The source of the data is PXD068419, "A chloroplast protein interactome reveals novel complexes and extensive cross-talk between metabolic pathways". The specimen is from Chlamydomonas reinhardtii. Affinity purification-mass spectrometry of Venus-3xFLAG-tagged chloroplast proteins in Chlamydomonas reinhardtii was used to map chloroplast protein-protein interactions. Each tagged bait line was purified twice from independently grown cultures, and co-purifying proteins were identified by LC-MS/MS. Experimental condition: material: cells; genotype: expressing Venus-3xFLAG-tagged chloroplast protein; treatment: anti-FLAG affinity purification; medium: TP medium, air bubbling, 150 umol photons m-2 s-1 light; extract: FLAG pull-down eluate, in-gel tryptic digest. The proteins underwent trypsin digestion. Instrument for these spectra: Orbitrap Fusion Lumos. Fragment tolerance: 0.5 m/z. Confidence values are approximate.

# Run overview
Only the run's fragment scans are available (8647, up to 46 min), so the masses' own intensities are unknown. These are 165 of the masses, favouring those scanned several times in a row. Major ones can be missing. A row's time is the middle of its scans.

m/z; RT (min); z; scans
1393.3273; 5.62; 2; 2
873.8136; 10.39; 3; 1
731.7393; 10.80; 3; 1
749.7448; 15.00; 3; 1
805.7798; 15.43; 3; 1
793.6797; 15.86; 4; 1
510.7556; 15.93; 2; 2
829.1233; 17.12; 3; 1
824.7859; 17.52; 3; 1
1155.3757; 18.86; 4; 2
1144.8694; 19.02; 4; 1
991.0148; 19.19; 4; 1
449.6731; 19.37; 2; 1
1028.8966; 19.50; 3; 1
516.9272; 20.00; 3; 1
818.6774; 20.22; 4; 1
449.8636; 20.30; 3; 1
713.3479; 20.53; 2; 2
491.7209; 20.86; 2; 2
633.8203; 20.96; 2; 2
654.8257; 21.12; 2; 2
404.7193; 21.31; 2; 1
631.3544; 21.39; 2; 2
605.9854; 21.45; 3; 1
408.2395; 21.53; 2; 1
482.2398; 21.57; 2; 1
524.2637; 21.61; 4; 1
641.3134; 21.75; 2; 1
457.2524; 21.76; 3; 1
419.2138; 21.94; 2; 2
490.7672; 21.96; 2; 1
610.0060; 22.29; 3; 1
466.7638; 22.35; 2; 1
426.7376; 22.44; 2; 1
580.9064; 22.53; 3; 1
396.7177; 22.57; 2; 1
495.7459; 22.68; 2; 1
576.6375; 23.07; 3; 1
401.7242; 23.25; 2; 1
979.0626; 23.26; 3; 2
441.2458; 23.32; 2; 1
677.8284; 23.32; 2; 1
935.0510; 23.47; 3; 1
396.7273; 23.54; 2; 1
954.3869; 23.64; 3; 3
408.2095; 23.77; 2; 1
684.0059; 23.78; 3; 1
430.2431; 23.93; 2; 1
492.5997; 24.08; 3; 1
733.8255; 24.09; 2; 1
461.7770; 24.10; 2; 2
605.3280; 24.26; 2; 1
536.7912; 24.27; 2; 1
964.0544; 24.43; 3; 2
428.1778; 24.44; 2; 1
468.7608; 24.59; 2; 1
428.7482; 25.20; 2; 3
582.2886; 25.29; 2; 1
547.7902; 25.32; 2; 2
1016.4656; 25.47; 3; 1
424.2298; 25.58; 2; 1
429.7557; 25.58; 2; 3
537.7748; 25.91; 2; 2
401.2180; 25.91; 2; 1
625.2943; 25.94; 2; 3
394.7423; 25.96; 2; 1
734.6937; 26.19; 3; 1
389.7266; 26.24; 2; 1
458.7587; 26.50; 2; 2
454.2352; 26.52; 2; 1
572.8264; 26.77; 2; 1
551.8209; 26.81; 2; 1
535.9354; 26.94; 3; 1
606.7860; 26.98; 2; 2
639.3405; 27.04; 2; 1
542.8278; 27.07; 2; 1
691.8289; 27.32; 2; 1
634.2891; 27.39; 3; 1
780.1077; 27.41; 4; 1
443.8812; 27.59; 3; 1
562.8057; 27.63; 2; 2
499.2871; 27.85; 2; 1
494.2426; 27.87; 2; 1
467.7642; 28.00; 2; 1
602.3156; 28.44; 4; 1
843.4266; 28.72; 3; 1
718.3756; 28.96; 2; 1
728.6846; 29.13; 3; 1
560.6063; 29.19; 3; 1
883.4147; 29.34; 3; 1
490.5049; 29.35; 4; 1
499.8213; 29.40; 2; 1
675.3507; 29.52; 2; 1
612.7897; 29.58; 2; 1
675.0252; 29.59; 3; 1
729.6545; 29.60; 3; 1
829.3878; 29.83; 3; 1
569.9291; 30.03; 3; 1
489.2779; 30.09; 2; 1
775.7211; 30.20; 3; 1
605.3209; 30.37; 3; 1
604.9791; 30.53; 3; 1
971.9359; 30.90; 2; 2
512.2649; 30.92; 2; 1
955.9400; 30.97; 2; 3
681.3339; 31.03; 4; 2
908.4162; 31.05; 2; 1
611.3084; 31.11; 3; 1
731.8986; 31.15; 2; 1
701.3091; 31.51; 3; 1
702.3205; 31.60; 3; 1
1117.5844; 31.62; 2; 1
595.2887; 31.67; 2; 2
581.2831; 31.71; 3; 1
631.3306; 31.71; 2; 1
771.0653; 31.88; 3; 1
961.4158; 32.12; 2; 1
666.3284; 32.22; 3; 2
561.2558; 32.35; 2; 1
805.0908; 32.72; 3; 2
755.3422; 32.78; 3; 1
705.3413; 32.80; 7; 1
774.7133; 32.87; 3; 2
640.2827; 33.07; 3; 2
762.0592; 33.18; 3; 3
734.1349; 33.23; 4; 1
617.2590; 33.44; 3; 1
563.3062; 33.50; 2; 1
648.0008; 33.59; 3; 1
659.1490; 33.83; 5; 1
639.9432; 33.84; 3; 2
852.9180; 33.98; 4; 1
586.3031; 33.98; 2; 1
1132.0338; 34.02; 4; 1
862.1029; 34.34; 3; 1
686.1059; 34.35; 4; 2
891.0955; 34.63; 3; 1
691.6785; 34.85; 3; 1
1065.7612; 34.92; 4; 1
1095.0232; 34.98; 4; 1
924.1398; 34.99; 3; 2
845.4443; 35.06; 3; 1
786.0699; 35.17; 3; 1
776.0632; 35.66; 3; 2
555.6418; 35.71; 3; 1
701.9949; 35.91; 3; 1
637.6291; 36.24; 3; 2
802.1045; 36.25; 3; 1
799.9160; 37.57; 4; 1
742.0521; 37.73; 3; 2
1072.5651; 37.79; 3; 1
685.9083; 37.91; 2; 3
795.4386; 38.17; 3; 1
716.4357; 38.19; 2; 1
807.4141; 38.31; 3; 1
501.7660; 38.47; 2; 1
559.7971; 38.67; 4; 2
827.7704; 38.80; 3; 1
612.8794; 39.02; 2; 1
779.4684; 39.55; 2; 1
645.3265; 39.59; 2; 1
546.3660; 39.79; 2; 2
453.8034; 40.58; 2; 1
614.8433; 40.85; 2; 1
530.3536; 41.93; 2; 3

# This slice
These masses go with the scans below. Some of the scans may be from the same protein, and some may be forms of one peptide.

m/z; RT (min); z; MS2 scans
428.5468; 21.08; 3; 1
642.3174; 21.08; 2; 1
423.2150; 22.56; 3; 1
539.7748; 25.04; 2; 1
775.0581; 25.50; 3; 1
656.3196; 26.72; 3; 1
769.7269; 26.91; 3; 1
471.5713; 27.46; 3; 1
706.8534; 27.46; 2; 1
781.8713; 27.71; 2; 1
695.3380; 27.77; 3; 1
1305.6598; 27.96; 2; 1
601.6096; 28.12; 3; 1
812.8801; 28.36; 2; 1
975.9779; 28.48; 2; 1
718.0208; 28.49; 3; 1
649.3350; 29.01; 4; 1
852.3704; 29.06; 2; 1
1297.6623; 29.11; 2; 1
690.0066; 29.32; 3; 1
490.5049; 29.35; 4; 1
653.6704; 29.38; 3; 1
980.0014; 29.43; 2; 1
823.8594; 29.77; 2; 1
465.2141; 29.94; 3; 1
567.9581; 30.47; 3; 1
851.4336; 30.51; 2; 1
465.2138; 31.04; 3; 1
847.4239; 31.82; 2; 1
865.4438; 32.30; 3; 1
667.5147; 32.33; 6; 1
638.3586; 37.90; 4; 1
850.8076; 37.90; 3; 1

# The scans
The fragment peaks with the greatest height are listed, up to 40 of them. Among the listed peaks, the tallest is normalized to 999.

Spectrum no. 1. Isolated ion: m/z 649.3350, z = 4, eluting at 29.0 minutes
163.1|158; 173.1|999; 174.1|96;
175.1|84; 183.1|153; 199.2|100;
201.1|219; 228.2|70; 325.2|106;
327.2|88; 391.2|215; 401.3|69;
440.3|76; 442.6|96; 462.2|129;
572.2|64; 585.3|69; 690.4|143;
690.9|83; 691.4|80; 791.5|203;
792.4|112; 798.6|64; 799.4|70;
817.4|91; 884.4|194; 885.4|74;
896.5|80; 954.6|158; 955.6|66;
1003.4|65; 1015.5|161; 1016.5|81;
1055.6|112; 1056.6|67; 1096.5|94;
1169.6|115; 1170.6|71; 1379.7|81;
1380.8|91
Hits:
1. TVPTKLEEGEMPLNTYSNKAPFK: 0.90
Source protein: Ferredoxin--NADP reductase, chloroplastic (PETH, P53991)
Explained peaks:
| m/z | ion |
|---|---|
| 391.2 | y3 |
| 462.2 | y4 |
| 791.5 | y7 |
| 954.6 | y8 |
| 1055.6 | y9 |
| 1169.6 | y10 |
| 585.3 | y10^2 |
| 1379.7 | y12 |
| 690.9 | y12^2 |
| 201.1 | b2 |
| 955.6 | b9 |
| 1003.4 | b18^2 |
| 572.2 | y5-18 |
| 183.1 | b2-18 |
| 173.1 | a2 |
| 792.4 | y7 13C |
| 1170.6 | y10 13C |

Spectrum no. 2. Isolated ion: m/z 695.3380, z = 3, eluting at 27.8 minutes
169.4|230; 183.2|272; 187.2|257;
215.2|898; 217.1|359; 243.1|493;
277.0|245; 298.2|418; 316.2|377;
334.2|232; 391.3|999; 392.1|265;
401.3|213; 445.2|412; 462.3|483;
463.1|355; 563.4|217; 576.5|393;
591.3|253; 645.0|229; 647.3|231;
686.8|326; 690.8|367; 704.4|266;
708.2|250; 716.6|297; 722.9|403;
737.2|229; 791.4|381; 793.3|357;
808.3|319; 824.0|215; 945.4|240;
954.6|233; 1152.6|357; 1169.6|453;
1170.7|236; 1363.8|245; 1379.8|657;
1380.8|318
Against scan 1, this peptide measures about 510.32 Da lighter. Recurring here: that scan's y3, y4, y7, y8, y10 and y12.
Hits:
1. LEEGEM(ox)PLNTYSNKAPFK: 0.90
Source protein: Ferredoxin--NADP reductase, chloroplastic (PETH, P53991)
Explained peaks:
| m/z | ion |
|---|---|
| 391.3 | y3 |
| 462.3 | y4 |
| 704.4 | y6 |
| 791.4 | y7 |
| 954.6 | y8 |
| 1169.6 | y10 |
| 1379.8 | y12 |
| 243.1 | b2 |
| 647.3 | b11^2 |
| 215.2 | a2 |
| 401.3 | a4 |
| 690.8 | b12^2 or y12^2 |
| 392.1 | y3 13C |
| 1170.7 | y10 13C |
| 1380.8 | y12 13C |

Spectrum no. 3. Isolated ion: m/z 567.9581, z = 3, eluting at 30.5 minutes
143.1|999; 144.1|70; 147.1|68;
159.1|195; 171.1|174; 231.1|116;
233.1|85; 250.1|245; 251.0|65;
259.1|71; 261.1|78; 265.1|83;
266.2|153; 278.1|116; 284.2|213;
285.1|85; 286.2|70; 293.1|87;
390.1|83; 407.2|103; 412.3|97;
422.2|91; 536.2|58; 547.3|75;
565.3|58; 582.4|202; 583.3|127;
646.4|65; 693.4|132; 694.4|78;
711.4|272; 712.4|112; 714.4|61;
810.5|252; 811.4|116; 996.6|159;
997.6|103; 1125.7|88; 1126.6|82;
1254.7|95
Hits:
1. GLNYEEWVEGLKHK: 0.99
Source protein: Ferredoxin--NADP reductase, chloroplastic (PETH, P53991)
Explained peaks:
| m/z | ion |
|---|---|
| 147.1 | y1 |
| 284.2 | y2 |
| 412.3 | y3 |
| 582.4 | y5 |
| 711.4 | y6 |
| 810.5 | y7 |
| 996.6 | y8 |
| 1125.7 | y9 |
| 1254.7 | y10 |
| 171.1 | b2 |
| 266.2 | y2-18 |
| 565.3 | y5-17 |
| 693.4 | y6-18 |
| 143.1 | a2 |
| 159.1 | imm. W |
| 712.4 | y6 13C |
| 811.4 | y7 13C |
| 997.6 | y8 13C |

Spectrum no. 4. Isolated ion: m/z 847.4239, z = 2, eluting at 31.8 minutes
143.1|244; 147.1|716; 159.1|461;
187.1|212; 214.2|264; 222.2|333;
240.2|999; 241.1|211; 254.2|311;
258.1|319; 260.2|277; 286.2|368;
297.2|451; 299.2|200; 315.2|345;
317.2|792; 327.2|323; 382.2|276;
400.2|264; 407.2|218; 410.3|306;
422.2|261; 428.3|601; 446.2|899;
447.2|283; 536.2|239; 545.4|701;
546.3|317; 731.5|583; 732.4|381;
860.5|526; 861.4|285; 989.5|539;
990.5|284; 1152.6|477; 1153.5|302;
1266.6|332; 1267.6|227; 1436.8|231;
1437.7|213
Hits:
1. EKGLNYEEWVEGLK: 0.99
Source protein: Ferredoxin--NADP reductase, chloroplastic (PETH, P53991)
Explained peaks:
| m/z | ion |
|---|---|
| 147.1 | y1 |
| 260.2 | y2 |
| 317.2 | y3 |
| 446.2 | y4 |
| 545.4 | y5 |
| 731.5 | y6 |
| 860.5 | y7 |
| 989.5 | y8 |
| 1152.6 | y9 |
| 1266.6 | y10 |
| 1436.8 | y12 |
| 258.1 | b2 |
| 315.2 | b3 |
| 428.3 | b4 |
| 299.2 | y3-18 |
| 240.2 | b2-18 |
| 297.2 | b3-18 |
| 410.3 | b4-18 |
| 400.2 | a4 |
| 159.1 | imm. W |
| 447.2 | y4 13C |
| 546.3 | y5 13C |
| 861.4 | y7 13C |
| 990.5 | y8 13C |
| 1153.5 | y9 13C |
| 1267.6 | y10 13C |
| 1437.7 | y12 13C |

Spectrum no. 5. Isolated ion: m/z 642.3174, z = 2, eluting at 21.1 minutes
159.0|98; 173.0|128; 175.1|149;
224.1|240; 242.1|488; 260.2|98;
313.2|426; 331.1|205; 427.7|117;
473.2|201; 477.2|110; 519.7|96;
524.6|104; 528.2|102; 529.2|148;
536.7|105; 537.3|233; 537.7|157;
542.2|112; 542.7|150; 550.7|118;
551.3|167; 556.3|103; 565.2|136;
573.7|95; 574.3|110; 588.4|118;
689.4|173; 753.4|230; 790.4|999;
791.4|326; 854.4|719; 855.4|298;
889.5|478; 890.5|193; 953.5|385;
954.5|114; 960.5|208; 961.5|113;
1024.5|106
Hits:
1. ASTAVTTDM(ox)SKR: 0.99
Source protein: Ferredoxin--NADP reductase, chloroplastic (PETH, P53991)
Explained peaks:
| m/z | ion |
|---|---|
| 175.1 | y1 |
| 537.3 | y4 |
| 753.4 | y6 |
| 854.4 | y7 |
| 427.7 | y7^2 |
| 953.5 | y8 |
| 477.2 | y8^2 |
| 1024.5 | y9 |
| 159.0 | b2 |
| 260.2 | b3 |
| 331.1 | b4 |
| 242.1 | b3-18 |
| 313.2 | b4-18 |
| 855.4 | y7 13C |
| 954.5 | y8 13C |

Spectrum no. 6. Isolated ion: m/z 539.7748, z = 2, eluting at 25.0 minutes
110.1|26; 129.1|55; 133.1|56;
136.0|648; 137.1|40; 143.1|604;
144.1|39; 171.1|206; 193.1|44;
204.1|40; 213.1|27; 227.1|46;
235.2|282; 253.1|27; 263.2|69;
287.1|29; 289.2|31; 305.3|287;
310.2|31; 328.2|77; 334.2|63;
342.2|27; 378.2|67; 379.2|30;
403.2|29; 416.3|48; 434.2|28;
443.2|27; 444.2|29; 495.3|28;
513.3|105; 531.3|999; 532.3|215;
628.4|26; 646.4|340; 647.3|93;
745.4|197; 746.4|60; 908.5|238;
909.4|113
Hits:
1. AVYVDPETGK: 0.99
Source protein: Ferredoxin--NADP reductase, chloroplastic (PETH, P53991)
Explained peaks:
| m/z | ion |
|---|---|
| 204.1 | y2 |
| 305.3 | y3 |
| 434.2 | y4 |
| 531.3 | y5 |
| 646.4 | y6 |
| 745.4 | y7 |
| 908.5 | y8 |
| 171.1 | b2 |
| 334.2 | b3 |
| 129.1 | y1-18 |
| 287.1 | y3-18 |
| 513.3 | y5-18 |
| 143.1 | a2 |
| 136.0 | imm. Y |
| 532.3 | y5 13C |
| 647.3 | y6 13C |
| 909.4 | y8 13C |

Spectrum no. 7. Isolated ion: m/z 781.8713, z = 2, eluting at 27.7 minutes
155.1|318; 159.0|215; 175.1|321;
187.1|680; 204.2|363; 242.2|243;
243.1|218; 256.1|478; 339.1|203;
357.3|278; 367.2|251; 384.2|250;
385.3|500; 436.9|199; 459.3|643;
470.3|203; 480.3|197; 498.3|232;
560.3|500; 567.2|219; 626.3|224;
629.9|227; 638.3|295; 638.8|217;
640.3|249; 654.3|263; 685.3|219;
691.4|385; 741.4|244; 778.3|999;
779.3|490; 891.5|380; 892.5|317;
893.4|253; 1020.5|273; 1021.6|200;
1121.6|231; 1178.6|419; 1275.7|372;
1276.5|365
Hits:
1. DATPGTEISMTGPTGK: 0.99
Source protein: Ferredoxin--NADP reductase, chloroplastic (PETH, P53991)
Explained peaks:
| m/z | ion |
|---|---|
| 204.2 | y2 |
| 459.3 | y5 |
| 560.3 | y6 |
| 691.4 | y7 |
| 778.3 | y8 |
| 891.5 | y9 |
| 1020.5 | y10 |
| 1121.6 | y11 |
| 1178.6 | y12 |
| 1275.7 | y13 |
| 638.3 | y13^2 |
| 187.1 | b2 |
| 385.3 | b4 |
| 384.2 | y4-18 |
| 367.2 | b4-18 |
| 654.3 | b7-18 |
| 159.0 | a2 |
| 357.3 | a4 |
| 779.3 | y8 13C |
| 1021.6 | y10 13C |
| 1276.5 | y13 13C |

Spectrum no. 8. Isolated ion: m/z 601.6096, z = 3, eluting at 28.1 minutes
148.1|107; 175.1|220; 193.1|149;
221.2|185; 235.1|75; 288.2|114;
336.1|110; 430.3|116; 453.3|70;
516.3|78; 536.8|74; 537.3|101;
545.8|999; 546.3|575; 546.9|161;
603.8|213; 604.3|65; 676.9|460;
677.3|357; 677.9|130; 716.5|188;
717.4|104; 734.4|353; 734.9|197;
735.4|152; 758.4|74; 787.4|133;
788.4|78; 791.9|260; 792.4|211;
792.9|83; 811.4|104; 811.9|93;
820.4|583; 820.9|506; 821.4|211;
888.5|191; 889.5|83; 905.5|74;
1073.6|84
Hits:
1. YGDDFDGQTASLCVRR: 0.99
Source protein: a variant or close relative of Ferredoxin--NADP reductase, chloroplastic (PETH, P53991)
Explained peaks:
| m/z | ion |
|---|---|
| 175.1 | y1 |
| 430.3 | y3 |
| 905.5 | y8 |
| 453.3 | y8^2 |
| 545.8 | y10^2 |
| 603.8 | y11^2 |
| 676.9 | y12^2 |
| 734.4 | y13^2 |
| 791.9 | y14^2 |
| 820.4 | y15^2 |
| 221.2 | b2 |
| 336.1 | b3 |
| 516.3 | y4-17 |
| 716.5 | y6-17 |
| 787.4 | y7-17 |
| 888.5 | y8-17 |
| 1073.6 | y10-17 |
| 536.8 | y10-18^2 |
| 811.4 | y15-18^2 |
| 193.1 | a2 |
| 717.4 | y6-17 13C |
| 788.4 | y7-17 13C |
| 889.5 | y8-17 13C |

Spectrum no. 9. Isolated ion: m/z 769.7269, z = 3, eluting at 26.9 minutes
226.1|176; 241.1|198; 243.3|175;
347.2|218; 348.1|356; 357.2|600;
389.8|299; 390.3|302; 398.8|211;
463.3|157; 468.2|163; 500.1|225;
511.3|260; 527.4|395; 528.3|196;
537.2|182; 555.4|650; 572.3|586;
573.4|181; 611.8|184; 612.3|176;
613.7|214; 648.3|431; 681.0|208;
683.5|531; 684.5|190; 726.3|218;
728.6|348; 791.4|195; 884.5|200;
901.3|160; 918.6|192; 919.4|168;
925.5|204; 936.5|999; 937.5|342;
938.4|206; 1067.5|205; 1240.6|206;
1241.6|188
Hits:
1. RTVPTKLEEGEMPLNTYSNK: 0.99
Source protein: Ferredoxin--NADP reductase, chloroplastic (PETH, P53991)
Explained peaks:
| m/z | ion |
|---|---|
| 348.1 | y3 |
| 511.3 | y4 |
| 612.3 | y5 |
| 726.3 | y6 |
| 936.5 | y8 |
| 1067.5 | y9 |
| 357.2 | b3 |
| 555.4 | b5 |
| 683.5 | b6 |
| 398.8 | b7^2 |
| 925.5 | b8 |
| 463.3 | b8^2 |
| 1240.6 | b11 |
| 791.4 | b14^2 |
| 241.1 | b2-17 |
| 611.8 | b11-18^2 |
| 918.6 | y16-18^2 or y8-18 |
| 684.5 | b6 13C |
| 937.5 | y8 13C |
| 1241.6 | b11 13C |

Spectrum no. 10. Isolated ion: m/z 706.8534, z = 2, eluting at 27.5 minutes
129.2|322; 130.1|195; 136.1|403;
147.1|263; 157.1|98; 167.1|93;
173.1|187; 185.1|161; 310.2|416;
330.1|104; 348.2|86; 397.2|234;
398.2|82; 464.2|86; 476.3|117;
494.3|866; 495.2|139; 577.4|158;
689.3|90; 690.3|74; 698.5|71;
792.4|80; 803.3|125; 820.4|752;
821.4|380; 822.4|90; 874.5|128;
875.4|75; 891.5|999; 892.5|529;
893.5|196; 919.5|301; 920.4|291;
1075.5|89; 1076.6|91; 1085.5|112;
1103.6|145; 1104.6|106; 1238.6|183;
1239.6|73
Hits:
1. RC(cam)FIENVPSYK: 0.99
Source protein: Ferredoxin--NADP reductase, chloroplastic (PETH, P53991)
Explained peaks:
| m/z | ion |
|---|---|
| 147.1 | y1 |
| 310.2 | y2 |
| 397.2 | y3 |
| 494.3 | y4 |
| 464.2 | b3 |
| 577.4 | b4 |
| 820.4 | b6 |
| 919.5 | b7 |
| 1103.6 | b9 |
| 476.3 | y4-18 |
| 689.3 | b5-17 |
| 803.3 | b6-17 |
| 1085.5 | b9-18 |
| 129.2 | a1 |
| 792.4 | a6 |
| 891.5 | a7 |
| 1075.5 | a9 |
| 1238.6 | y10-18 or a10 |
| 136.1 | imm. Y |
| 398.2 | y3 13C |
| 495.2 | y4 13C |
| 821.4 | b6 13C |
| 1104.6 | b9 13C |

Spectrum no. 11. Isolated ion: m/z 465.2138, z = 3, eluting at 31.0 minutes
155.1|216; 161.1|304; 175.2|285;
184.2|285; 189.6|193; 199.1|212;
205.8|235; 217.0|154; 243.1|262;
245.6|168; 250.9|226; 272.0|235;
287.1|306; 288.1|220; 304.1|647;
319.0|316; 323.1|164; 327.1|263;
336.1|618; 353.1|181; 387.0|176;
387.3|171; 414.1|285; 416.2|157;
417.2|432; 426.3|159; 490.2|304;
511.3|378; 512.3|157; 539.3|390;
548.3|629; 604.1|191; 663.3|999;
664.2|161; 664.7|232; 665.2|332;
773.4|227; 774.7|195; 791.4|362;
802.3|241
Hits:
1. GMM(ox)PGIQDMLER: 0.70
2. GM(ox)MPGIQDMLER: 0.30
The peaks do not settle the modification site.
Source protein: Ferredoxin--NADP reductase, chloroplastic (PETH, P53991)
Explained peaks, taking the likeliest candidate:
| m/z | ion |
|---|---|
| 175.2 | y1 |
| 304.1 | y2 |
| 417.2 | y3 |
| 548.3 | y4 |
| 663.3 | y5 |
| 791.4 | y6 |
| 336.1 | b3 |
| 490.2 | b5 |
| 287.1 | y2-17 |
| 773.4 | y6-18 |
| 387.3 | y6-18^2 |
| 161.1 | a2 |
| 664.2 | y5 13C |

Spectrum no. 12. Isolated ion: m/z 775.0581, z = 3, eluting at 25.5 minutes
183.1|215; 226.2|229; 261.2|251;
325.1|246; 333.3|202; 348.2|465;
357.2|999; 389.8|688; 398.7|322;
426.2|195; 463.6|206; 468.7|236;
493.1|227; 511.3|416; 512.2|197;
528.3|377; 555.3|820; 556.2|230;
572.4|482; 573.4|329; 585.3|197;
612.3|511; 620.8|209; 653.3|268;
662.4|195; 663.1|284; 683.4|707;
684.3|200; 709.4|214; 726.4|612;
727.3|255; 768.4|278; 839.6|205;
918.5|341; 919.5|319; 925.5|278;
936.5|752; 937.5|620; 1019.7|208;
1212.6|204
Relative to scan 9, the neutral mass is about 15.99 Da heavier. The peaks in common include that scan's b6, b7^2, b8, y3, y4, y5, y6 and y8.
Hits:
1. RTVPTKLEEGEM(ox)PLNTYSNK: 0.99
Source protein: Ferredoxin--NADP reductase, chloroplastic (PETH, P53991)
Explained peaks:
| m/z | ion |
|---|---|
| 261.2 | y2 |
| 348.2 | y3 |
| 511.3 | y4 |
| 612.3 | y5 |
| 726.4 | y6 |
| 839.6 | y7 |
| 936.5 | y8 |
| 468.7 | y8^2 |
| 1212.6 | y10 |
| 357.2 | b3 |
| 555.3 | b5 |
| 683.4 | b6 |
| 398.7 | b7^2 |
| 925.5 | b8 |
| 528.3 | b9^2 |
| 620.8 | b11^2 |
| 709.4 | y6-17 |
| 426.2 | a4 |
| 463.6 | b8^2 or b12^3 |
| 684.3 | b6 13C |
| 727.3 | y6 13C |

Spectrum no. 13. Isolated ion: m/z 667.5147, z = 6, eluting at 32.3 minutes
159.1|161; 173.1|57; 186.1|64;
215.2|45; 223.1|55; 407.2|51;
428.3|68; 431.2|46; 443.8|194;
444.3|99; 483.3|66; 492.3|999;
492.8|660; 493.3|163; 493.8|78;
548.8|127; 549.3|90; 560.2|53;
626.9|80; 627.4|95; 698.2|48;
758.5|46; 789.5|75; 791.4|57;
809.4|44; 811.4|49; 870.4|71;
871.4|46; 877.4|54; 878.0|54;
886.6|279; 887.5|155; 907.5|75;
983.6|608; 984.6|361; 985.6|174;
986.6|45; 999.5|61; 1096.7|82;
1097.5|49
Hits:
1. ATGETC(cam)HIIIETEGKIPFWEGQSYGVIPPGTK(me3)INSK: 0.35
2. anything else: 0.65
Source protein: Ferredoxin--NADP reductase, chloroplastic (PETH, P53991), if the peptide is right
Explained peaks:
| m/z | ion |
|---|---|
| 789.5 | y7 |
| 886.6 | y8 |
| 443.8 | y8^2 |
| 983.6 | y9 |
| 1096.7 | y10 |
| 626.9 | y12^2 |
| 173.1 | b2 |
| 870.4 | b8 |
| 877.4 | b16^2 |
| 999.5 | b18^2 |
| 492.3 | b9^2 or y9^2 |
| 548.8 | b10^2 or y10^2 |
| 159.1 | imm. W |
| 871.4 | b8 13C |
| 887.5 | y8 13C |
| 984.6 | y9 13C |
| 1097.5 | y10 13C |

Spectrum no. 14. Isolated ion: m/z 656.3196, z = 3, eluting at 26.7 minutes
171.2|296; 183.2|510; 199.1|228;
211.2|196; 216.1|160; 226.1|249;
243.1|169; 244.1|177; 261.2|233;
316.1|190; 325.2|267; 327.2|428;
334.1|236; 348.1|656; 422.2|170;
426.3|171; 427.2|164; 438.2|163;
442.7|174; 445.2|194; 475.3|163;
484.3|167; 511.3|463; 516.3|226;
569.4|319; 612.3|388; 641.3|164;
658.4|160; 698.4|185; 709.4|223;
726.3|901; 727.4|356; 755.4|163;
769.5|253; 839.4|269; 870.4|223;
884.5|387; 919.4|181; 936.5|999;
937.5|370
Compared with scan 12, this peptide measures about 356.22 Da lighter. The peaks in common include that scan's y2, y3, y4, y5, y6, y7 and y8. Moved by the same mass, divided by the ion's charge: scan 12's b5 to 199.1 (b2 here), b6 to 327.2 (b3 here), b8 to 569.4 (b5 here), b11^2 to 442.7 (b8^2 here).
Hits:
1. PTKLEEGEM(ox)PLNTYSNK: 0.99
Source protein: Ferredoxin--NADP reductase, chloroplastic (PETH, P53991)
Explained peaks:
| m/z | ion |
|---|---|
| 261.2 | y2 |
| 348.1 | y3 |
| 511.3 | y4 |
| 612.3 | y5 |
| 726.3 | y6 |
| 839.4 | y7 |
| 936.5 | y8 |
| 199.1 | b2 |
| 327.2 | b3 |
| 569.4 | b5 |
| 698.4 | b6 |
| 755.4 | b7 |
| 884.5 | b8 |
| 442.7 | b8^2 |
| 516.3 | b9^2 |
| 244.1 | y2-17 |
| 709.4 | y6-17 |
| 919.4 | y8-17 |
| 422.2 | b4-18 |
| 171.2 | a2 |
| 727.4 | y6 13C |
| 937.5 | y8 13C |

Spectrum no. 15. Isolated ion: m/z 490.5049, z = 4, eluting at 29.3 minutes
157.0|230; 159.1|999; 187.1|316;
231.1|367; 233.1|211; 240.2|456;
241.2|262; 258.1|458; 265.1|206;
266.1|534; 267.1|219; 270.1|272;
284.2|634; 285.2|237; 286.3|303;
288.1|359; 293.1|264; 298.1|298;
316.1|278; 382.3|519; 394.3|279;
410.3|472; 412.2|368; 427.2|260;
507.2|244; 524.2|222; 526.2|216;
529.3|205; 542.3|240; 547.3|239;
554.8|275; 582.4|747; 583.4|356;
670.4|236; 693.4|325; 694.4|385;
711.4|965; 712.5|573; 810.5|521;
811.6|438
Relative to scan 3, the neutral mass is about 257.14 Da heavier. The peaks in common include that scan's y2, y3, y5, y6 and y7.
Hits:
1. EKGLNYEEWVEGLKHK: 0.90
Source protein: Ferredoxin--NADP reductase, chloroplastic (PETH, P53991)
Explained peaks:
| m/z | ion |
|---|---|
| 284.2 | y2 |
| 412.2 | y3 |
| 582.4 | y5 |
| 711.4 | y6 |
| 810.5 | y7 |
| 258.1 | b2 |
| 542.3 | b5 |
| 266.1 | y2-18 |
| 394.3 | y3-18 |
| 507.2 | y4-18 |
| 240.2 | b2-18 |
| 298.1 | b3-17 |
| 410.3 | b4-18 |
| 524.2 | b5-18 |
| 159.1 | imm. W |
| 583.4 | y5 13C |
| 712.5 | y6 13C |

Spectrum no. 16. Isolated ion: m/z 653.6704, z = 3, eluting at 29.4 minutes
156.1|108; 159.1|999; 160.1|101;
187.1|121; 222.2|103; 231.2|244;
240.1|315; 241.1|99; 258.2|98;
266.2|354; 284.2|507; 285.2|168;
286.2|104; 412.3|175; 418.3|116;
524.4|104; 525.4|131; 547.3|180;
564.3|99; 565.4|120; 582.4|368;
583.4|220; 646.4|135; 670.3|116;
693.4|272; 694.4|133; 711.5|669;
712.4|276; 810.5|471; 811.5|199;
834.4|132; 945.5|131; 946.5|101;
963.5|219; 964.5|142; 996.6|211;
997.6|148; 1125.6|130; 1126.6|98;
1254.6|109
Same neutral mass as scan 15, in a different charge state and at about the same time. Shared peaks include scan 15's b2, y2, y3, y5, y6 and y7.
Hits:
1. EKGLNYEEWVEGLKHK: 0.99
Source protein: Ferredoxin--NADP reductase, chloroplastic (PETH, P53991)
Explained peaks:
| m/z | ion |
|---|---|
| 284.2 | y2 |
| 412.3 | y3 |
| 525.4 | y4 |
| 582.4 | y5 |
| 711.5 | y6 |
| 810.5 | y7 |
| 996.6 | y8 |
| 1125.6 | y9 |
| 1254.6 | y10 |
| 258.2 | b2 |
| 834.4 | b7 |
| 963.5 | b8 |
| 266.2 | y2-18 |
| 564.3 | y5-18 |
| 565.4 | y5-17 |
| 693.4 | y6-18 |
| 240.1 | b2-18 |
| 524.4 | b5-18 |
| 945.5 | b8-18 |
| 159.1 | imm. W |
| 694.4 | y6-18 13C |
| 712.4 | y6 13C |
| 811.5 | y7 13C |
| 946.5 | b8-18 13C |
| 964.5 | b8 13C |
| 997.6 | y8 13C |
| 1126.6 | y9 13C |

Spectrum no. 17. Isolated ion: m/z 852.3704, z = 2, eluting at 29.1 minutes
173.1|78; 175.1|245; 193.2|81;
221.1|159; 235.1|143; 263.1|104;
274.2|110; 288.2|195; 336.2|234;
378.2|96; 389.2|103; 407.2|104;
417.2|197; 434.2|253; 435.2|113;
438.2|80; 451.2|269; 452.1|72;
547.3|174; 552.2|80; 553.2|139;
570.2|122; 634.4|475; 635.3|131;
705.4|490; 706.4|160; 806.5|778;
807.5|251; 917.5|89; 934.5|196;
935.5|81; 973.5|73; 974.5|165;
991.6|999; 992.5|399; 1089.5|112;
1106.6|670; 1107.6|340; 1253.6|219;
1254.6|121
Relative to scan 8, the neutral mass is about 99.08 Da lighter. Recurring here: that scan's b2, b3 and y1. Shifted by that mass: scan 8's y8 to 806.5 (y7 here).
Hits:
1. YGDDFDGQTASLC(cam)VR: 0.99
Source protein: a variant or close relative of Ferredoxin--NADP reductase, chloroplastic (PETH, P53991)
Explained peaks:
| m/z | ion |
|---|---|
| 175.1 | y1 |
| 274.2 | y2 |
| 434.2 | y3 |
| 547.3 | y4 |
| 634.4 | y5 |
| 705.4 | y6 |
| 806.5 | y7 |
| 934.5 | y8 |
| 991.6 | y9 |
| 1106.6 | y10 |
| 1253.6 | y11 |
| 221.1 | b2 |
| 336.2 | b3 |
| 451.2 | b4 |
| 417.2 | y3-17 |
| 917.5 | y8-17 |
| 973.5 | y9-18 |
| 974.5 | y9-17 |
| 1089.5 | y10-17 |
| 193.2 | a2 |
| 570.2 | a5 |
| 452.1 | b4 13C |
| 635.3 | y5 13C |
| 706.4 | y6 13C |
| 807.5 | y7 13C |
| 935.5 | y8 13C |
| 992.5 | y9 13C |
| 1107.6 | y10 13C |
| 1254.6 | y11 13C |

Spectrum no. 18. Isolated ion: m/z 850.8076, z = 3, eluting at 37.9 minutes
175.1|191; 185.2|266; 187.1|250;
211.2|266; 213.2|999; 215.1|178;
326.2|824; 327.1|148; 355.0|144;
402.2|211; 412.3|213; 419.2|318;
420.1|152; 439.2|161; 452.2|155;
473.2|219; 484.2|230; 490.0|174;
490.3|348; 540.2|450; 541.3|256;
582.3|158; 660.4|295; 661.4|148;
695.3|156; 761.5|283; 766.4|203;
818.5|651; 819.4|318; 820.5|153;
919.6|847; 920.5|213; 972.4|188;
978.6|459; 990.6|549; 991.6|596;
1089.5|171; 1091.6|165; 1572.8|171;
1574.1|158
Hits:
1. VLLLPADANAPLIC(cam)VATGTGIAPFR: 0.99
Source protein: Ferredoxin--NADP reductase, chloroplastic (PETH, P53991)
Explained peaks:
| m/z | ion |
|---|---|
| 175.1 | y1 |
| 419.2 | y3 |
| 490.3 | y4 |
| 660.4 | y6 |
| 761.5 | y7 |
| 818.5 | y8 |
| 919.6 | y9 |
| 990.6 | y10 |
| 1089.5 | y11 |
| 1572.8 | y15 |
| 972.4 | y19^2 |
| 213.2 | b2 |
| 326.2 | b3 |
| 439.2 | b4 |
| 978.6 | b10 |
| 490.0 | b10^2 |
| 402.2 | y3-17 |
| 185.2 | a2 |
| 661.4 | y6 13C |
| 819.4 | y8 13C |
| 920.5 | y9 13C |

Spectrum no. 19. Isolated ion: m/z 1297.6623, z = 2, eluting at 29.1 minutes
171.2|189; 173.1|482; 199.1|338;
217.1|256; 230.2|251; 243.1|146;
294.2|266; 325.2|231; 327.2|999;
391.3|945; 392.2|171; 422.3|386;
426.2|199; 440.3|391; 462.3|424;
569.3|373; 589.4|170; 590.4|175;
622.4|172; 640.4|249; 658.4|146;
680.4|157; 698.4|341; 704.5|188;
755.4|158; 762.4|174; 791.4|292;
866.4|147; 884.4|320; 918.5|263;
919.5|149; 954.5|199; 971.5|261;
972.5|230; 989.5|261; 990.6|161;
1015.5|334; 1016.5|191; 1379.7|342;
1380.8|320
Same neutral mass as scan 1, in a different charge state and at about the same time. Recurring here: scan 1's y3, y4, y7, y8 and y12.
Hits:
1. TVPTKLEEGEMPLNTYSNKAPFK: 0.90
Source protein: Ferredoxin--NADP reductase, chloroplastic (PETH, P53991)
Explained peaks:
| m/z | ion |
|---|---|
| 294.2 | y2 |
| 391.3 | y3 |
| 462.3 | y4 |
| 590.4 | y5 |
| 704.5 | y6 |
| 791.4 | y7 |
| 954.5 | y8 |
| 1379.7 | y12 |
| 640.4 | b6 |
| 622.4 | b6-18 |
| 173.1 | a2 |
| 392.2 | y3 13C |
| 1380.8 | y12 13C |

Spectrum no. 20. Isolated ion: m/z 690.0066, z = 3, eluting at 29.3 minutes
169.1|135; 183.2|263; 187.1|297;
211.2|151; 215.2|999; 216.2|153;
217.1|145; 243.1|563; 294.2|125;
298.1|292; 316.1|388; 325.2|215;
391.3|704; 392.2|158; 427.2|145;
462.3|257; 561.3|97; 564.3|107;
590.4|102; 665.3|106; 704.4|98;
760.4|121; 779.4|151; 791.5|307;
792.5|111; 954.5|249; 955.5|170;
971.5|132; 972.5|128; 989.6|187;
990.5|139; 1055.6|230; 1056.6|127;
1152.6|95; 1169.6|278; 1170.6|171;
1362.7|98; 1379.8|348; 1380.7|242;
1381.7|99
Compared with scan 2, the neutral mass is about 15.99 Da lighter. Recurring here: that scan's b2, y3, y4, y6, y7, y8, y10 and y12.
Hits:
1. LEEGEMPLNTYSNKAPFK: 0.99
Source protein: Ferredoxin--NADP reductase, chloroplastic (PETH, P53991)
Explained peaks:
| m/z | ion |
|---|---|
| 294.2 | y2 |
| 391.3 | y3 |
| 462.3 | y4 |
| 590.4 | y5 |
| 704.4 | y6 |
| 791.5 | y7 |
| 954.5 | y8 |
| 1055.6 | y9 |
| 1169.6 | y10 |
| 1379.8 | y12 |
| 243.1 | b2 |
| 1152.6 | y10-17 |
| 1362.7 | y12-17 |
| 215.2 | a2 |
| 392.2 | y3 13C |
| 792.5 | y7 13C |
| 955.5 | y8 13C |
| 1056.6 | y9 13C |
| 1170.6 | y10 13C |
| 1380.7 | y12 13C |

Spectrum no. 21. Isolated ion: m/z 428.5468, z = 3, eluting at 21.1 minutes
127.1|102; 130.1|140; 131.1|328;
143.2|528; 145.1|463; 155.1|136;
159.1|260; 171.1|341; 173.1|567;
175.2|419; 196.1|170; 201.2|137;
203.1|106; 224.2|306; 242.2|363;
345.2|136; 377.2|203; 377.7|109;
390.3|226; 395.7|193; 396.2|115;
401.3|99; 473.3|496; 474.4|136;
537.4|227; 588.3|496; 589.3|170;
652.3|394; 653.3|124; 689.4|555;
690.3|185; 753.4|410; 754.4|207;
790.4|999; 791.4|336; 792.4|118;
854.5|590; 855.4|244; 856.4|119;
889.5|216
The same neutral mass as scan 5, at another charge and at about the same time. Shared peaks include that scan's b2, y1, y4, y6 and y7.
Hits:
1. ASTAVTTDM(ox)SKR: 0.99
Source protein: Ferredoxin--NADP reductase, chloroplastic (PETH, P53991)
Explained peaks:
| m/z | ion |
|---|---|
| 175.2 | y1 |
| 390.3 | y3 |
| 537.4 | y4 |
| 652.3 | y5 |
| 753.4 | y6 |
| 377.2 | y6^2 |
| 854.5 | y7 |
| 159.1 | b2 |
| 242.2 | b3-18 |
| 131.1 | a2 |
| 653.3 | y5 13C |
| 754.4 | y6 13C |
| 855.4 | y7 13C |

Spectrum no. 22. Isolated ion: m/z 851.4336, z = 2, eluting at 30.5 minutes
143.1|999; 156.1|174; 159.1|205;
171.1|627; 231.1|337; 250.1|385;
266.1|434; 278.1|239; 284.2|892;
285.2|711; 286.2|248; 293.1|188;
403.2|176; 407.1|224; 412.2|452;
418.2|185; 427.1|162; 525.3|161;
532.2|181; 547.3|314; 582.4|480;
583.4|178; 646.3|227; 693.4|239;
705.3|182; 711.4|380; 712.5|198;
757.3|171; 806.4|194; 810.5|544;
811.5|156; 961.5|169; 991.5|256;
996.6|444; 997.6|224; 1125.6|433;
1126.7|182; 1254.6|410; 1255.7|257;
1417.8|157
The same neutral mass as scan 3, in a different charge state and at about the same time. Recurring here: scan 3's y2, y3, y5, y6, y7, y8, y9 and y10.
Hits:
1. GLNYEEWVEGLKHK: 0.99
Source protein: Ferredoxin--NADP reductase, chloroplastic (PETH, P53991)
Explained peaks:
| m/z | ion |
|---|---|
| 284.2 | y2 |
| 412.2 | y3 |
| 525.3 | y4 |
| 582.4 | y5 |
| 711.4 | y6 |
| 810.5 | y7 |
| 996.6 | y8 |
| 1125.6 | y9 |
| 1254.6 | y10 |
| 1417.8 | y11 |
| 171.1 | b2 |
| 991.5 | b8 |
| 266.1 | y2-18 |
| 693.4 | y6-18 |
| 143.1 | a2 |
| 159.1 | imm. W |
| 583.4 | y5 13C |
| 712.5 | y6 13C |
| 811.5 | y7 13C |
| 997.6 | y8 13C |
| 1126.7 | y9 13C |
| 1255.7 | y10 13C |

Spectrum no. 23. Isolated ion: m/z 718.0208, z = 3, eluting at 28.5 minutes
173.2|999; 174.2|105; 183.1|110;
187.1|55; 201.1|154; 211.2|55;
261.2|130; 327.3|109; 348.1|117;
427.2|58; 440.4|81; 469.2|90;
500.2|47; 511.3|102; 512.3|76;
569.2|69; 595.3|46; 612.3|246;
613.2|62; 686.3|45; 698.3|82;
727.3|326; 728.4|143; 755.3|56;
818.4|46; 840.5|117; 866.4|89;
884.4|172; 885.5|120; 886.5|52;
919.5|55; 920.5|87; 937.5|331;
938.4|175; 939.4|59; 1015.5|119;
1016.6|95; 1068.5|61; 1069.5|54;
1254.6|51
Relative to scan 9, the neutral mass is about 155.12 Da lighter. The peaks in common include scan 9's y3, y4 and y5.
Hits:
1. TVPTKLEEGEMPLN(deam)TYSNK: 0.95
Source protein: Ferredoxin--NADP reductase, chloroplastic (PETH, P53991)
Explained peaks:
| m/z | ion |
|---|---|
| 261.2 | y2 |
| 348.1 | y3 |
| 511.3 | y4 |
| 612.3 | y5 |
| 727.3 | y6 |
| 840.5 | y7 |
| 937.5 | y8 |
| 1068.5 | y9 |
| 1254.6 | y11 |
| 201.1 | b2 |
| 595.3 | y5-17 |
| 920.5 | y8-17 |
| 183.1 | b2-18 |
| 173.2 | a2 |
| 469.2 | y8^2 or b9-18^2 |
| 613.2 | y5 13C |
| 728.4 | y6 13C |
| 938.4 | y8 13C |

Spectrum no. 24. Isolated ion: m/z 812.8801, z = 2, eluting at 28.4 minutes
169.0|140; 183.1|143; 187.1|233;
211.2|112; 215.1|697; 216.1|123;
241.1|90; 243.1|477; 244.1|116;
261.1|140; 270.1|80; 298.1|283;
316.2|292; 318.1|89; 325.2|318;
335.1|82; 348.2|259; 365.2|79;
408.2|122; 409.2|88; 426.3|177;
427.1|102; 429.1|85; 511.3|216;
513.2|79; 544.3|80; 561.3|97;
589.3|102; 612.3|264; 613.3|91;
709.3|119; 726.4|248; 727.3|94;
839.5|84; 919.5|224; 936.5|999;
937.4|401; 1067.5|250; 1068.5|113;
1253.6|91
Against scan 20, the neutral mass is about 443.25 Da lighter. The peaks in common include scan 20's b2. Moved by the same mass: scan 20's y6 to 261.1 (y2 here), y7 to 348.2 (y3 here), y8 to 511.3 (y4 here), y9 to 612.3 (y5 here), y10 to 726.4 (y6 here).
Hits:
1. LEEGEMPLNTYSNK: 0.99
Source protein: Ferredoxin--NADP reductase, chloroplastic (PETH, P53991)
Explained peaks:
| m/z | ion |
|---|---|
| 261.1 | y2 |
| 348.2 | y3 |
| 511.3 | y4 |
| 612.3 | y5 |
| 726.4 | y6 |
| 839.5 | y7 |
| 936.5 | y8 |
| 1067.5 | y9 |
| 1253.6 | y11 |
| 243.1 | b2 |
| 429.1 | b4 |
| 709.3 | y6-17 |
| 919.5 | y8-17 |
| 215.1 | a2 |
| 613.3 | y5 13C |
| 727.3 | y6 13C |
| 937.4 | y8 13C |
| 1068.5 | y9 13C |

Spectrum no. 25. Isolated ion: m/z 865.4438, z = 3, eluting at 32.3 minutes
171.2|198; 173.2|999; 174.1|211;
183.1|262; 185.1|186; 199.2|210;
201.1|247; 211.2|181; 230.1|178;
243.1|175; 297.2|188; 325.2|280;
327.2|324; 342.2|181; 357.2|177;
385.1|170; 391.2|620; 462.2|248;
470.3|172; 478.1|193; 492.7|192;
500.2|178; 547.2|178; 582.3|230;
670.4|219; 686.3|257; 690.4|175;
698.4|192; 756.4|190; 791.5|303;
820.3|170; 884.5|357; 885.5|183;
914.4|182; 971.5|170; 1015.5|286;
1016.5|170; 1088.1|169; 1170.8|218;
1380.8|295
Same neutral mass as scan 19, at another charge, but 3 min later. The peaks in common include that scan's y3, y4 and y7.
Hits:
1. TVPTKLEEGEMPLNTYSNKAPFK: 0.90
Source protein: Ferredoxin--NADP reductase, chloroplastic (PETH, P53991)
Explained peaks:
| m/z | ion |
|---|---|
| 391.2 | y3 |
| 462.2 | y4 |
| 791.5 | y7 |
| 690.4 | y12^2 |
| 756.4 | y13^2 |
| 820.3 | y14^2 |
| 201.1 | b2 |
| 385.1 | b7^2 |
| 686.3 | y6-18 |
| 183.1 | b2-18 |
| 173.2 | a2 |
| 478.1 | b9^2 or y8^2 |

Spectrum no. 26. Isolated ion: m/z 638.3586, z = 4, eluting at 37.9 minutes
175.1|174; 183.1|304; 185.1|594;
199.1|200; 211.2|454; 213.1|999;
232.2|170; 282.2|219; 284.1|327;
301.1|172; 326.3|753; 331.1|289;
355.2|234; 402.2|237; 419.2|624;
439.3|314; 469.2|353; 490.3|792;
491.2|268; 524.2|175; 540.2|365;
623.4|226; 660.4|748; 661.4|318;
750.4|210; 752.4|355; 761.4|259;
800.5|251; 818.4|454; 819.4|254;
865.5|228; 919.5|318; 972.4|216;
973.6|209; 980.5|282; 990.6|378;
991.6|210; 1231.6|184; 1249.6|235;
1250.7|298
The same neutral mass as scan 18, in a different charge state and at about the same time. The peaks in common include that scan's y1, y3, y4, y6, y7, y8, y9 and y10.
Hits:
1. VLLLPADANAPLIC(cam)VATGTGIAPFR: 0.99
Source protein: Ferredoxin--NADP reductase, chloroplastic (PETH, P53991)
Explained peaks:
| m/z | ion |
|---|---|
| 175.1 | y1 |
| 419.2 | y3 |
| 490.3 | y4 |
| 660.4 | y6 |
| 761.4 | y7 |
| 818.4 | y8 |
| 919.5 | y9 |
| 990.6 | y10 |
| 1249.6 | y12 |
| 213.1 | b2 |
| 326.3 | b3 |
| 439.3 | b4 |
| 402.2 | y3-17 |
| 800.5 | y8-18 |
| 1231.6 | y12-18 |
| 185.1 | a2 |
| 972.4 | y19^2 or y10-18 |
| 491.2 | y4 13C |
| 661.4 | y6 13C |
| 819.4 | y8 13C |
| 991.6 | y10 13C |

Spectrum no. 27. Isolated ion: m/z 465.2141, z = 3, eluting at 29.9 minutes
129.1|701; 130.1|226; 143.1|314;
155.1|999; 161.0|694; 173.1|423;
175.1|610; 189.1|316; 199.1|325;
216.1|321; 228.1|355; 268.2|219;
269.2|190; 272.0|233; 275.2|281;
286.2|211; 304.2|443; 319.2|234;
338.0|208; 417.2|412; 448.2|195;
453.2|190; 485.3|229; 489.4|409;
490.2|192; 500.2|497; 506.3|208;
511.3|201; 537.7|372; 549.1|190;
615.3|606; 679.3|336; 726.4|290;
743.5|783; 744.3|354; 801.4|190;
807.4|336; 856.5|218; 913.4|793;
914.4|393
Hits:
1. GMMPGIQDM(ox)LER: 0.95
Source protein: Ferredoxin--NADP reductase, chloroplastic (PETH, P53991)
Explained peaks:
| m/z | ion |
|---|---|
| 175.1 | y1 |
| 304.2 | y2 |
| 679.3 | y5 |
| 807.4 | y6 |
| 537.7 | y9^2 |
| 189.1 | b2 |
| 286.2 | y2-18 |
| 161.0 | a2 |
| 417.2 | b4 or y3 |
| 489.4 | y8^2 or b9^2 |

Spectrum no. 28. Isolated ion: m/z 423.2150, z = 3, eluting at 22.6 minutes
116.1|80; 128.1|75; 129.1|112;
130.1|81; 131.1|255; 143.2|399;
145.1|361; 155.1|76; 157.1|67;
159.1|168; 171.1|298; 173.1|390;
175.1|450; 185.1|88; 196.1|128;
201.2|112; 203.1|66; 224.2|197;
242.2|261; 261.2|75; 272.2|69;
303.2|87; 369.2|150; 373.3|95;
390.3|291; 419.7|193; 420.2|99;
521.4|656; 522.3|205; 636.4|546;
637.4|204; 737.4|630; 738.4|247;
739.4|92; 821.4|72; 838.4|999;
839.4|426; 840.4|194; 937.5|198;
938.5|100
Relative to scan 21, the neutral mass is about 16.00 Da lighter. Shared peaks include scan 21's b2, y1 and y3. Moved by the same mass, divided by the ion's charge: scan 21's y4 to 521.4, y5 to 636.4, y6 to 737.4, y6^2 to 369.2, y7 to 838.4.
Hits:
1. ASTAVTTDMSKR: 0.99
Source protein: Ferredoxin--NADP reductase, chloroplastic (PETH, P53991)
Explained peaks:
| m/z | ion |
|---|---|
| 175.1 | y1 |
| 303.2 | y2 |
| 390.3 | y3 |
| 521.4 | y4 |
| 261.2 | y4^2 |
| 636.4 | y5 |
| 737.4 | y6 |
| 369.2 | y6^2 |
| 838.4 | y7 |
| 419.7 | y7^2 |
| 937.5 | y8 |
| 159.1 | b2 |
| 157.1 | y1-18 |
| 373.3 | y3-17 |
| 821.4 | y7-17 |
| 242.2 | b3-18 |
| 131.1 | a2 |
| 522.3 | y4 13C |
| 637.4 | y5 13C |
| 738.4 | y6 13C |
| 839.4 | y7 13C |
| 938.5 | y8 13C |

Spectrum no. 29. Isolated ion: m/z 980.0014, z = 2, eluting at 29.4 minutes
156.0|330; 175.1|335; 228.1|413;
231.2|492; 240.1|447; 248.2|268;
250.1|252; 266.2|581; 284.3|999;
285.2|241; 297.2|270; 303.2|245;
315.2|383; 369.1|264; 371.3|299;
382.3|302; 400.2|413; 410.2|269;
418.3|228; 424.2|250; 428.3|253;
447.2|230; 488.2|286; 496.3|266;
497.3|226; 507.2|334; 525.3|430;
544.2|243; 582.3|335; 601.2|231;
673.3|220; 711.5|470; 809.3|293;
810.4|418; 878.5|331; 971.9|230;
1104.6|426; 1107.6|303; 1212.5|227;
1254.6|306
Same neutral mass as scan 16, in a different charge state and at about the same time. Shared peaks include scan 16's y2, y4, y5, y6, y7 and y10.
Hits:
1. EKGLNYEEWVEGLKHK: 0.99
Source protein: Ferredoxin--NADP reductase, chloroplastic (PETH, P53991)
Explained peaks:
| m/z | ion |
|---|---|
| 284.3 | y2 |
| 525.3 | y4 |
| 582.3 | y5 |
| 711.5 | y6 |
| 810.4 | y7 |
| 1254.6 | y10 |
| 315.2 | b3 |
| 428.3 | b4 |
| 266.2 | y2-18 |
| 507.2 | y4-18 |
| 240.1 | b2-18 |
| 297.2 | b3-18 |
| 410.2 | b4-18 |
| 971.9 | precursor-17^2 |

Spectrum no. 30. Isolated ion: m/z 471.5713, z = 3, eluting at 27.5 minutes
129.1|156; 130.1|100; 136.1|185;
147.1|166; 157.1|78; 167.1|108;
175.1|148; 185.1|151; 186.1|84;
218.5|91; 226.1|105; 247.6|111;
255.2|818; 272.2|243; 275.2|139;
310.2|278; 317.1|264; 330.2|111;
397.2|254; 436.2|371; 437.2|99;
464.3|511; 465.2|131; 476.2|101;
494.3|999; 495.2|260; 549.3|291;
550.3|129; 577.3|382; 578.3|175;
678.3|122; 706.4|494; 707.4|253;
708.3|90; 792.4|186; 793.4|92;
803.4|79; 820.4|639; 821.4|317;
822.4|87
The same neutral mass as scan 10, at another charge and at about the same time. Recurring here: that scan's b3, b4, b6, y1, y2, y3 and y4.
Hits:
1. RC(cam)FIENVPSYK: 0.99
Source protein: Ferredoxin--NADP reductase, chloroplastic (PETH, P53991)
Explained peaks:
| m/z | ion |
|---|---|
| 147.1 | y1 |
| 310.2 | y2 |
| 397.2 | y3 |
| 494.3 | y4 |
| 317.1 | b2 |
| 464.3 | b3 |
| 577.3 | b4 |
| 706.4 | b5 |
| 820.4 | b6 |
| 476.2 | y4-18 |
| 803.4 | b6-17 |
| 436.2 | a3 |
| 129.1 | a1 or y1-18 |
| 136.1 | imm. Y |
| 465.2 | b3 13C |
| 495.2 | y4 13C |
| 578.3 | b4 13C |
| 821.4 | b6 13C |

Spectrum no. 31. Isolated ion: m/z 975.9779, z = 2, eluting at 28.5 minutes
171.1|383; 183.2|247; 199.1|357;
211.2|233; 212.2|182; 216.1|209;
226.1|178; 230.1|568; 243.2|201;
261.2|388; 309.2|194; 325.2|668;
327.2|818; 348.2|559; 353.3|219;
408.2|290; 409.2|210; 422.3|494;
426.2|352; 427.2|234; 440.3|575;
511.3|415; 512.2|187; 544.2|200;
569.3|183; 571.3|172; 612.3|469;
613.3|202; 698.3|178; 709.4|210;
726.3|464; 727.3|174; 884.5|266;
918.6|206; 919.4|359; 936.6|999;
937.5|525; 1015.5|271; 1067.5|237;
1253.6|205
Compared with scan 14, this peptide measures about 16.00 Da lighter. Shared peaks include scan 14's b6, b8, y2, y3, y4, y5, y6 and y8.
Hits:
1. PTKLEEGEMPLNTYSNK: 0.99
Source protein: Ferredoxin--NADP reductase, chloroplastic (PETH, P53991)
Explained peaks:
| m/z | ion |
|---|---|
| 261.2 | y2 |
| 348.2 | y3 |
| 511.3 | y4 |
| 612.3 | y5 |
| 726.3 | y6 |
| 936.6 | y8 |
| 1067.5 | y9 |
| 1253.6 | y11 |
| 199.1 | b2 |
| 327.2 | b3 |
| 440.3 | b4 |
| 569.3 | b5 |
| 698.3 | b6 |
| 884.5 | b8 |
| 1015.5 | b9 |
| 243.2 | y2-18 |
| 709.4 | y6-17 |
| 919.4 | y8-17 |
| 309.2 | b3-18 |
| 422.3 | b4-18 |
| 171.1 | a2 |
| 918.6 | y8-18 or y16-18^2 |
| 512.2 | y4 13C |
| 613.3 | y5 13C |
| 727.3 | y6 13C |
| 937.5 | y8 13C |

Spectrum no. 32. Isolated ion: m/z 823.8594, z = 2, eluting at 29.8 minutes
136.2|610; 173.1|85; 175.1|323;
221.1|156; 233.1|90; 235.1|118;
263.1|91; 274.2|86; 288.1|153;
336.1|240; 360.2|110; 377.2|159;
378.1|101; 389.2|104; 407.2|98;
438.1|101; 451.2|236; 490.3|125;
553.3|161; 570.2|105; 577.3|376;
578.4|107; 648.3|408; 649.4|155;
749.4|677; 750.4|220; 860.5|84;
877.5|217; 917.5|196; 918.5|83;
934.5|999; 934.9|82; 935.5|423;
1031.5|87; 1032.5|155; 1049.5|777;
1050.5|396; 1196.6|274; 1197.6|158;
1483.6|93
Relative to scan 17, this peptide measures about 57.02 Da lighter. The peaks in common include that scan's b2, b3, b4, y1 and y2. Moved by the same mass: that scan's y3 to 377.2, y4 to 490.3, y5 to 577.3, y6 to 648.3, y7 to 749.4.
Hits:
1. YGDDFDGQTASLCVR: 0.99
Source protein: a variant or close relative of Ferredoxin--NADP reductase, chloroplastic (PETH, P53991)
Explained peaks:
| m/z | ion |
|---|---|
| 175.1 | y1 |
| 274.2 | y2 |
| 377.2 | y3 |
| 490.3 | y4 |
| 577.3 | y5 |
| 648.3 | y6 |
| 749.4 | y7 |
| 877.5 | y8 |
| 934.5 | y9 |
| 1049.5 | y10 |
| 1196.6 | y11 |
| 1483.6 | y14 |
| 221.1 | b2 |
| 336.1 | b3 |
| 451.2 | b4 |
| 360.2 | y3-17 |
| 860.5 | y8-17 |
| 917.5 | y9-17 |
| 1031.5 | y10-18 |
| 1032.5 | y10-17 |
| 570.2 | a5 |
| 578.4 | y5 13C |
| 649.4 | y6 13C |
| 750.4 | y7 13C |
| 918.5 | y9-17 13C |
| 1050.5 | y10 13C |
| 1197.6 | y11 13C |

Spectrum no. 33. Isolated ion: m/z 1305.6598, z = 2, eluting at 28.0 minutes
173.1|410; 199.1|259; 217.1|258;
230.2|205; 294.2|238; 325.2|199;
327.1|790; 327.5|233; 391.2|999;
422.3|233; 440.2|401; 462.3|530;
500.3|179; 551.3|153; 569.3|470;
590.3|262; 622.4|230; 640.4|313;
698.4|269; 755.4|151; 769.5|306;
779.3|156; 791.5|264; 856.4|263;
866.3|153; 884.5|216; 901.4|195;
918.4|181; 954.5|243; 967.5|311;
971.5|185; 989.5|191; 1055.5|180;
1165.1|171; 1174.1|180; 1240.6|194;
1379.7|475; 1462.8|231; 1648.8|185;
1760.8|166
Against scan 1, this peptide measures about 15.99 Da heavier. Shared peaks include scan 1's y3, y4, y7, y8, y9 and y12.
Hits:
1. TVPTKLEEGEM(ox)PLNTYSNKAPFK: 0.90
Source protein: Ferredoxin--NADP reductase, chloroplastic (PETH, P53991)
Explained peaks:
| m/z | ion |
|---|---|
| 294.2 | y2 |
| 391.2 | y3 |
| 462.3 | y4 |
| 590.3 | y5 |
| 791.5 | y7 |
| 954.5 | y8 |
| 1055.5 | y9 |
| 1379.7 | y12 |
| 640.4 | b6 |
| 769.5 | b7 |
| 622.4 | b6-18 |
| 173.1 | a2 |

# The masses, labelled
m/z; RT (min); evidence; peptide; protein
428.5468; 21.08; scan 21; ASTAVTTDM(ox)SKR; PETH
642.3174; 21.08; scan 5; ASTAVTTDM(ox)SKR; PETH
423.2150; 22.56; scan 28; ASTAVTTDMSKR; PETH
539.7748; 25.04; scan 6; AVYVDPETGK; PETH
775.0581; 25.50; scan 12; RTVPTKLEEGEM(ox)PLNTYSNK; PETH
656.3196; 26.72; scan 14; PTKLEEGEM(ox)PLNTYSNK; PETH
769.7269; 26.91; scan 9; RTVPTKLEEGEMPLNTYSNK; PETH
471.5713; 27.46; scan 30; RC(cam)FIENVPSYK; PETH
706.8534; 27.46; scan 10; RC(cam)FIENVPSYK; PETH
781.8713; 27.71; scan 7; DATPGTEISMTGPTGK; PETH
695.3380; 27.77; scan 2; LEEGEM(ox)PLNTYSNKAPFK; PETH
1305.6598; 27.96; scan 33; TVPTKLEEGEM(ox)PLNTYSNKAPFK; PETH
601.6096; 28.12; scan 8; YGDDFDGQTASLCVRR; a variant or close relative of PETH
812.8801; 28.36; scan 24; LEEGEMPLNTYSNK; PETH
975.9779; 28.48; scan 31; PTKLEEGEMPLNTYSNK; PETH
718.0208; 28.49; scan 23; TVPTKLEEGEMPLN(deam)TYSNK; PETH
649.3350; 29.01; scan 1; TVPTKLEEGEMPLNTYSNKAPFK; PETH
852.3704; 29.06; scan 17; YGDDFDGQTASLC(cam)VR; a variant or close relative of PETH
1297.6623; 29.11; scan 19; TVPTKLEEGEMPLNTYSNKAPFK; PETH
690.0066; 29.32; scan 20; LEEGEMPLNTYSNKAPFK; PETH
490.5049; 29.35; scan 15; EKGLNYEEWVEGLKHK; PETH
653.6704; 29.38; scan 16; EKGLNYEEWVEGLKHK; PETH
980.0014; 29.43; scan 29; EKGLNYEEWVEGLKHK; PETH
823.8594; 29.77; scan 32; YGDDFDGQTASLCVR; a variant or close relative of PETH
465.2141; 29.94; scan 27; GMMPGIQDM(ox)LER; PETH
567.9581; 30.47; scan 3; GLNYEEWVEGLKHK; PETH
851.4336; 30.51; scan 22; GLNYEEWVEGLKHK; PETH
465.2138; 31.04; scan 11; GMM(ox)PGIQDMLER (site uncertain); PETH
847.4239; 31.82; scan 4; EKGLNYEEWVEGLK; PETH
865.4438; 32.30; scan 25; TVPTKLEEGEMPLNTYSNKAPFK; PETH
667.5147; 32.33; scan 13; ATGETC(cam)HIIIETEGKIPFWEGQSYGVIPPGTK(me3)INSK (only a guess); PETH, if the peptide is right
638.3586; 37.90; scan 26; VLLLPADANAPLIC(cam)VATGTGIAPFR; PETH
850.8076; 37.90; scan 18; VLLLPADANAPLIC(cam)VATGTGIAPFR; PETH

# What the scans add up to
- Scans 1, 2, 3, 4, 5, 6, 7, 8, 9, 10, 11, 12, 14, 15, 16, 17, 18, 19, 20, 21, 22, 23, 24, 25, 26, 27, 28, 29, 30, 31, 32 and 33: 17 peptides of Ferredoxin--NADP reductase, chloroplastic (PETH, P53991) or of its close relatives. Scan 13 may belong here too.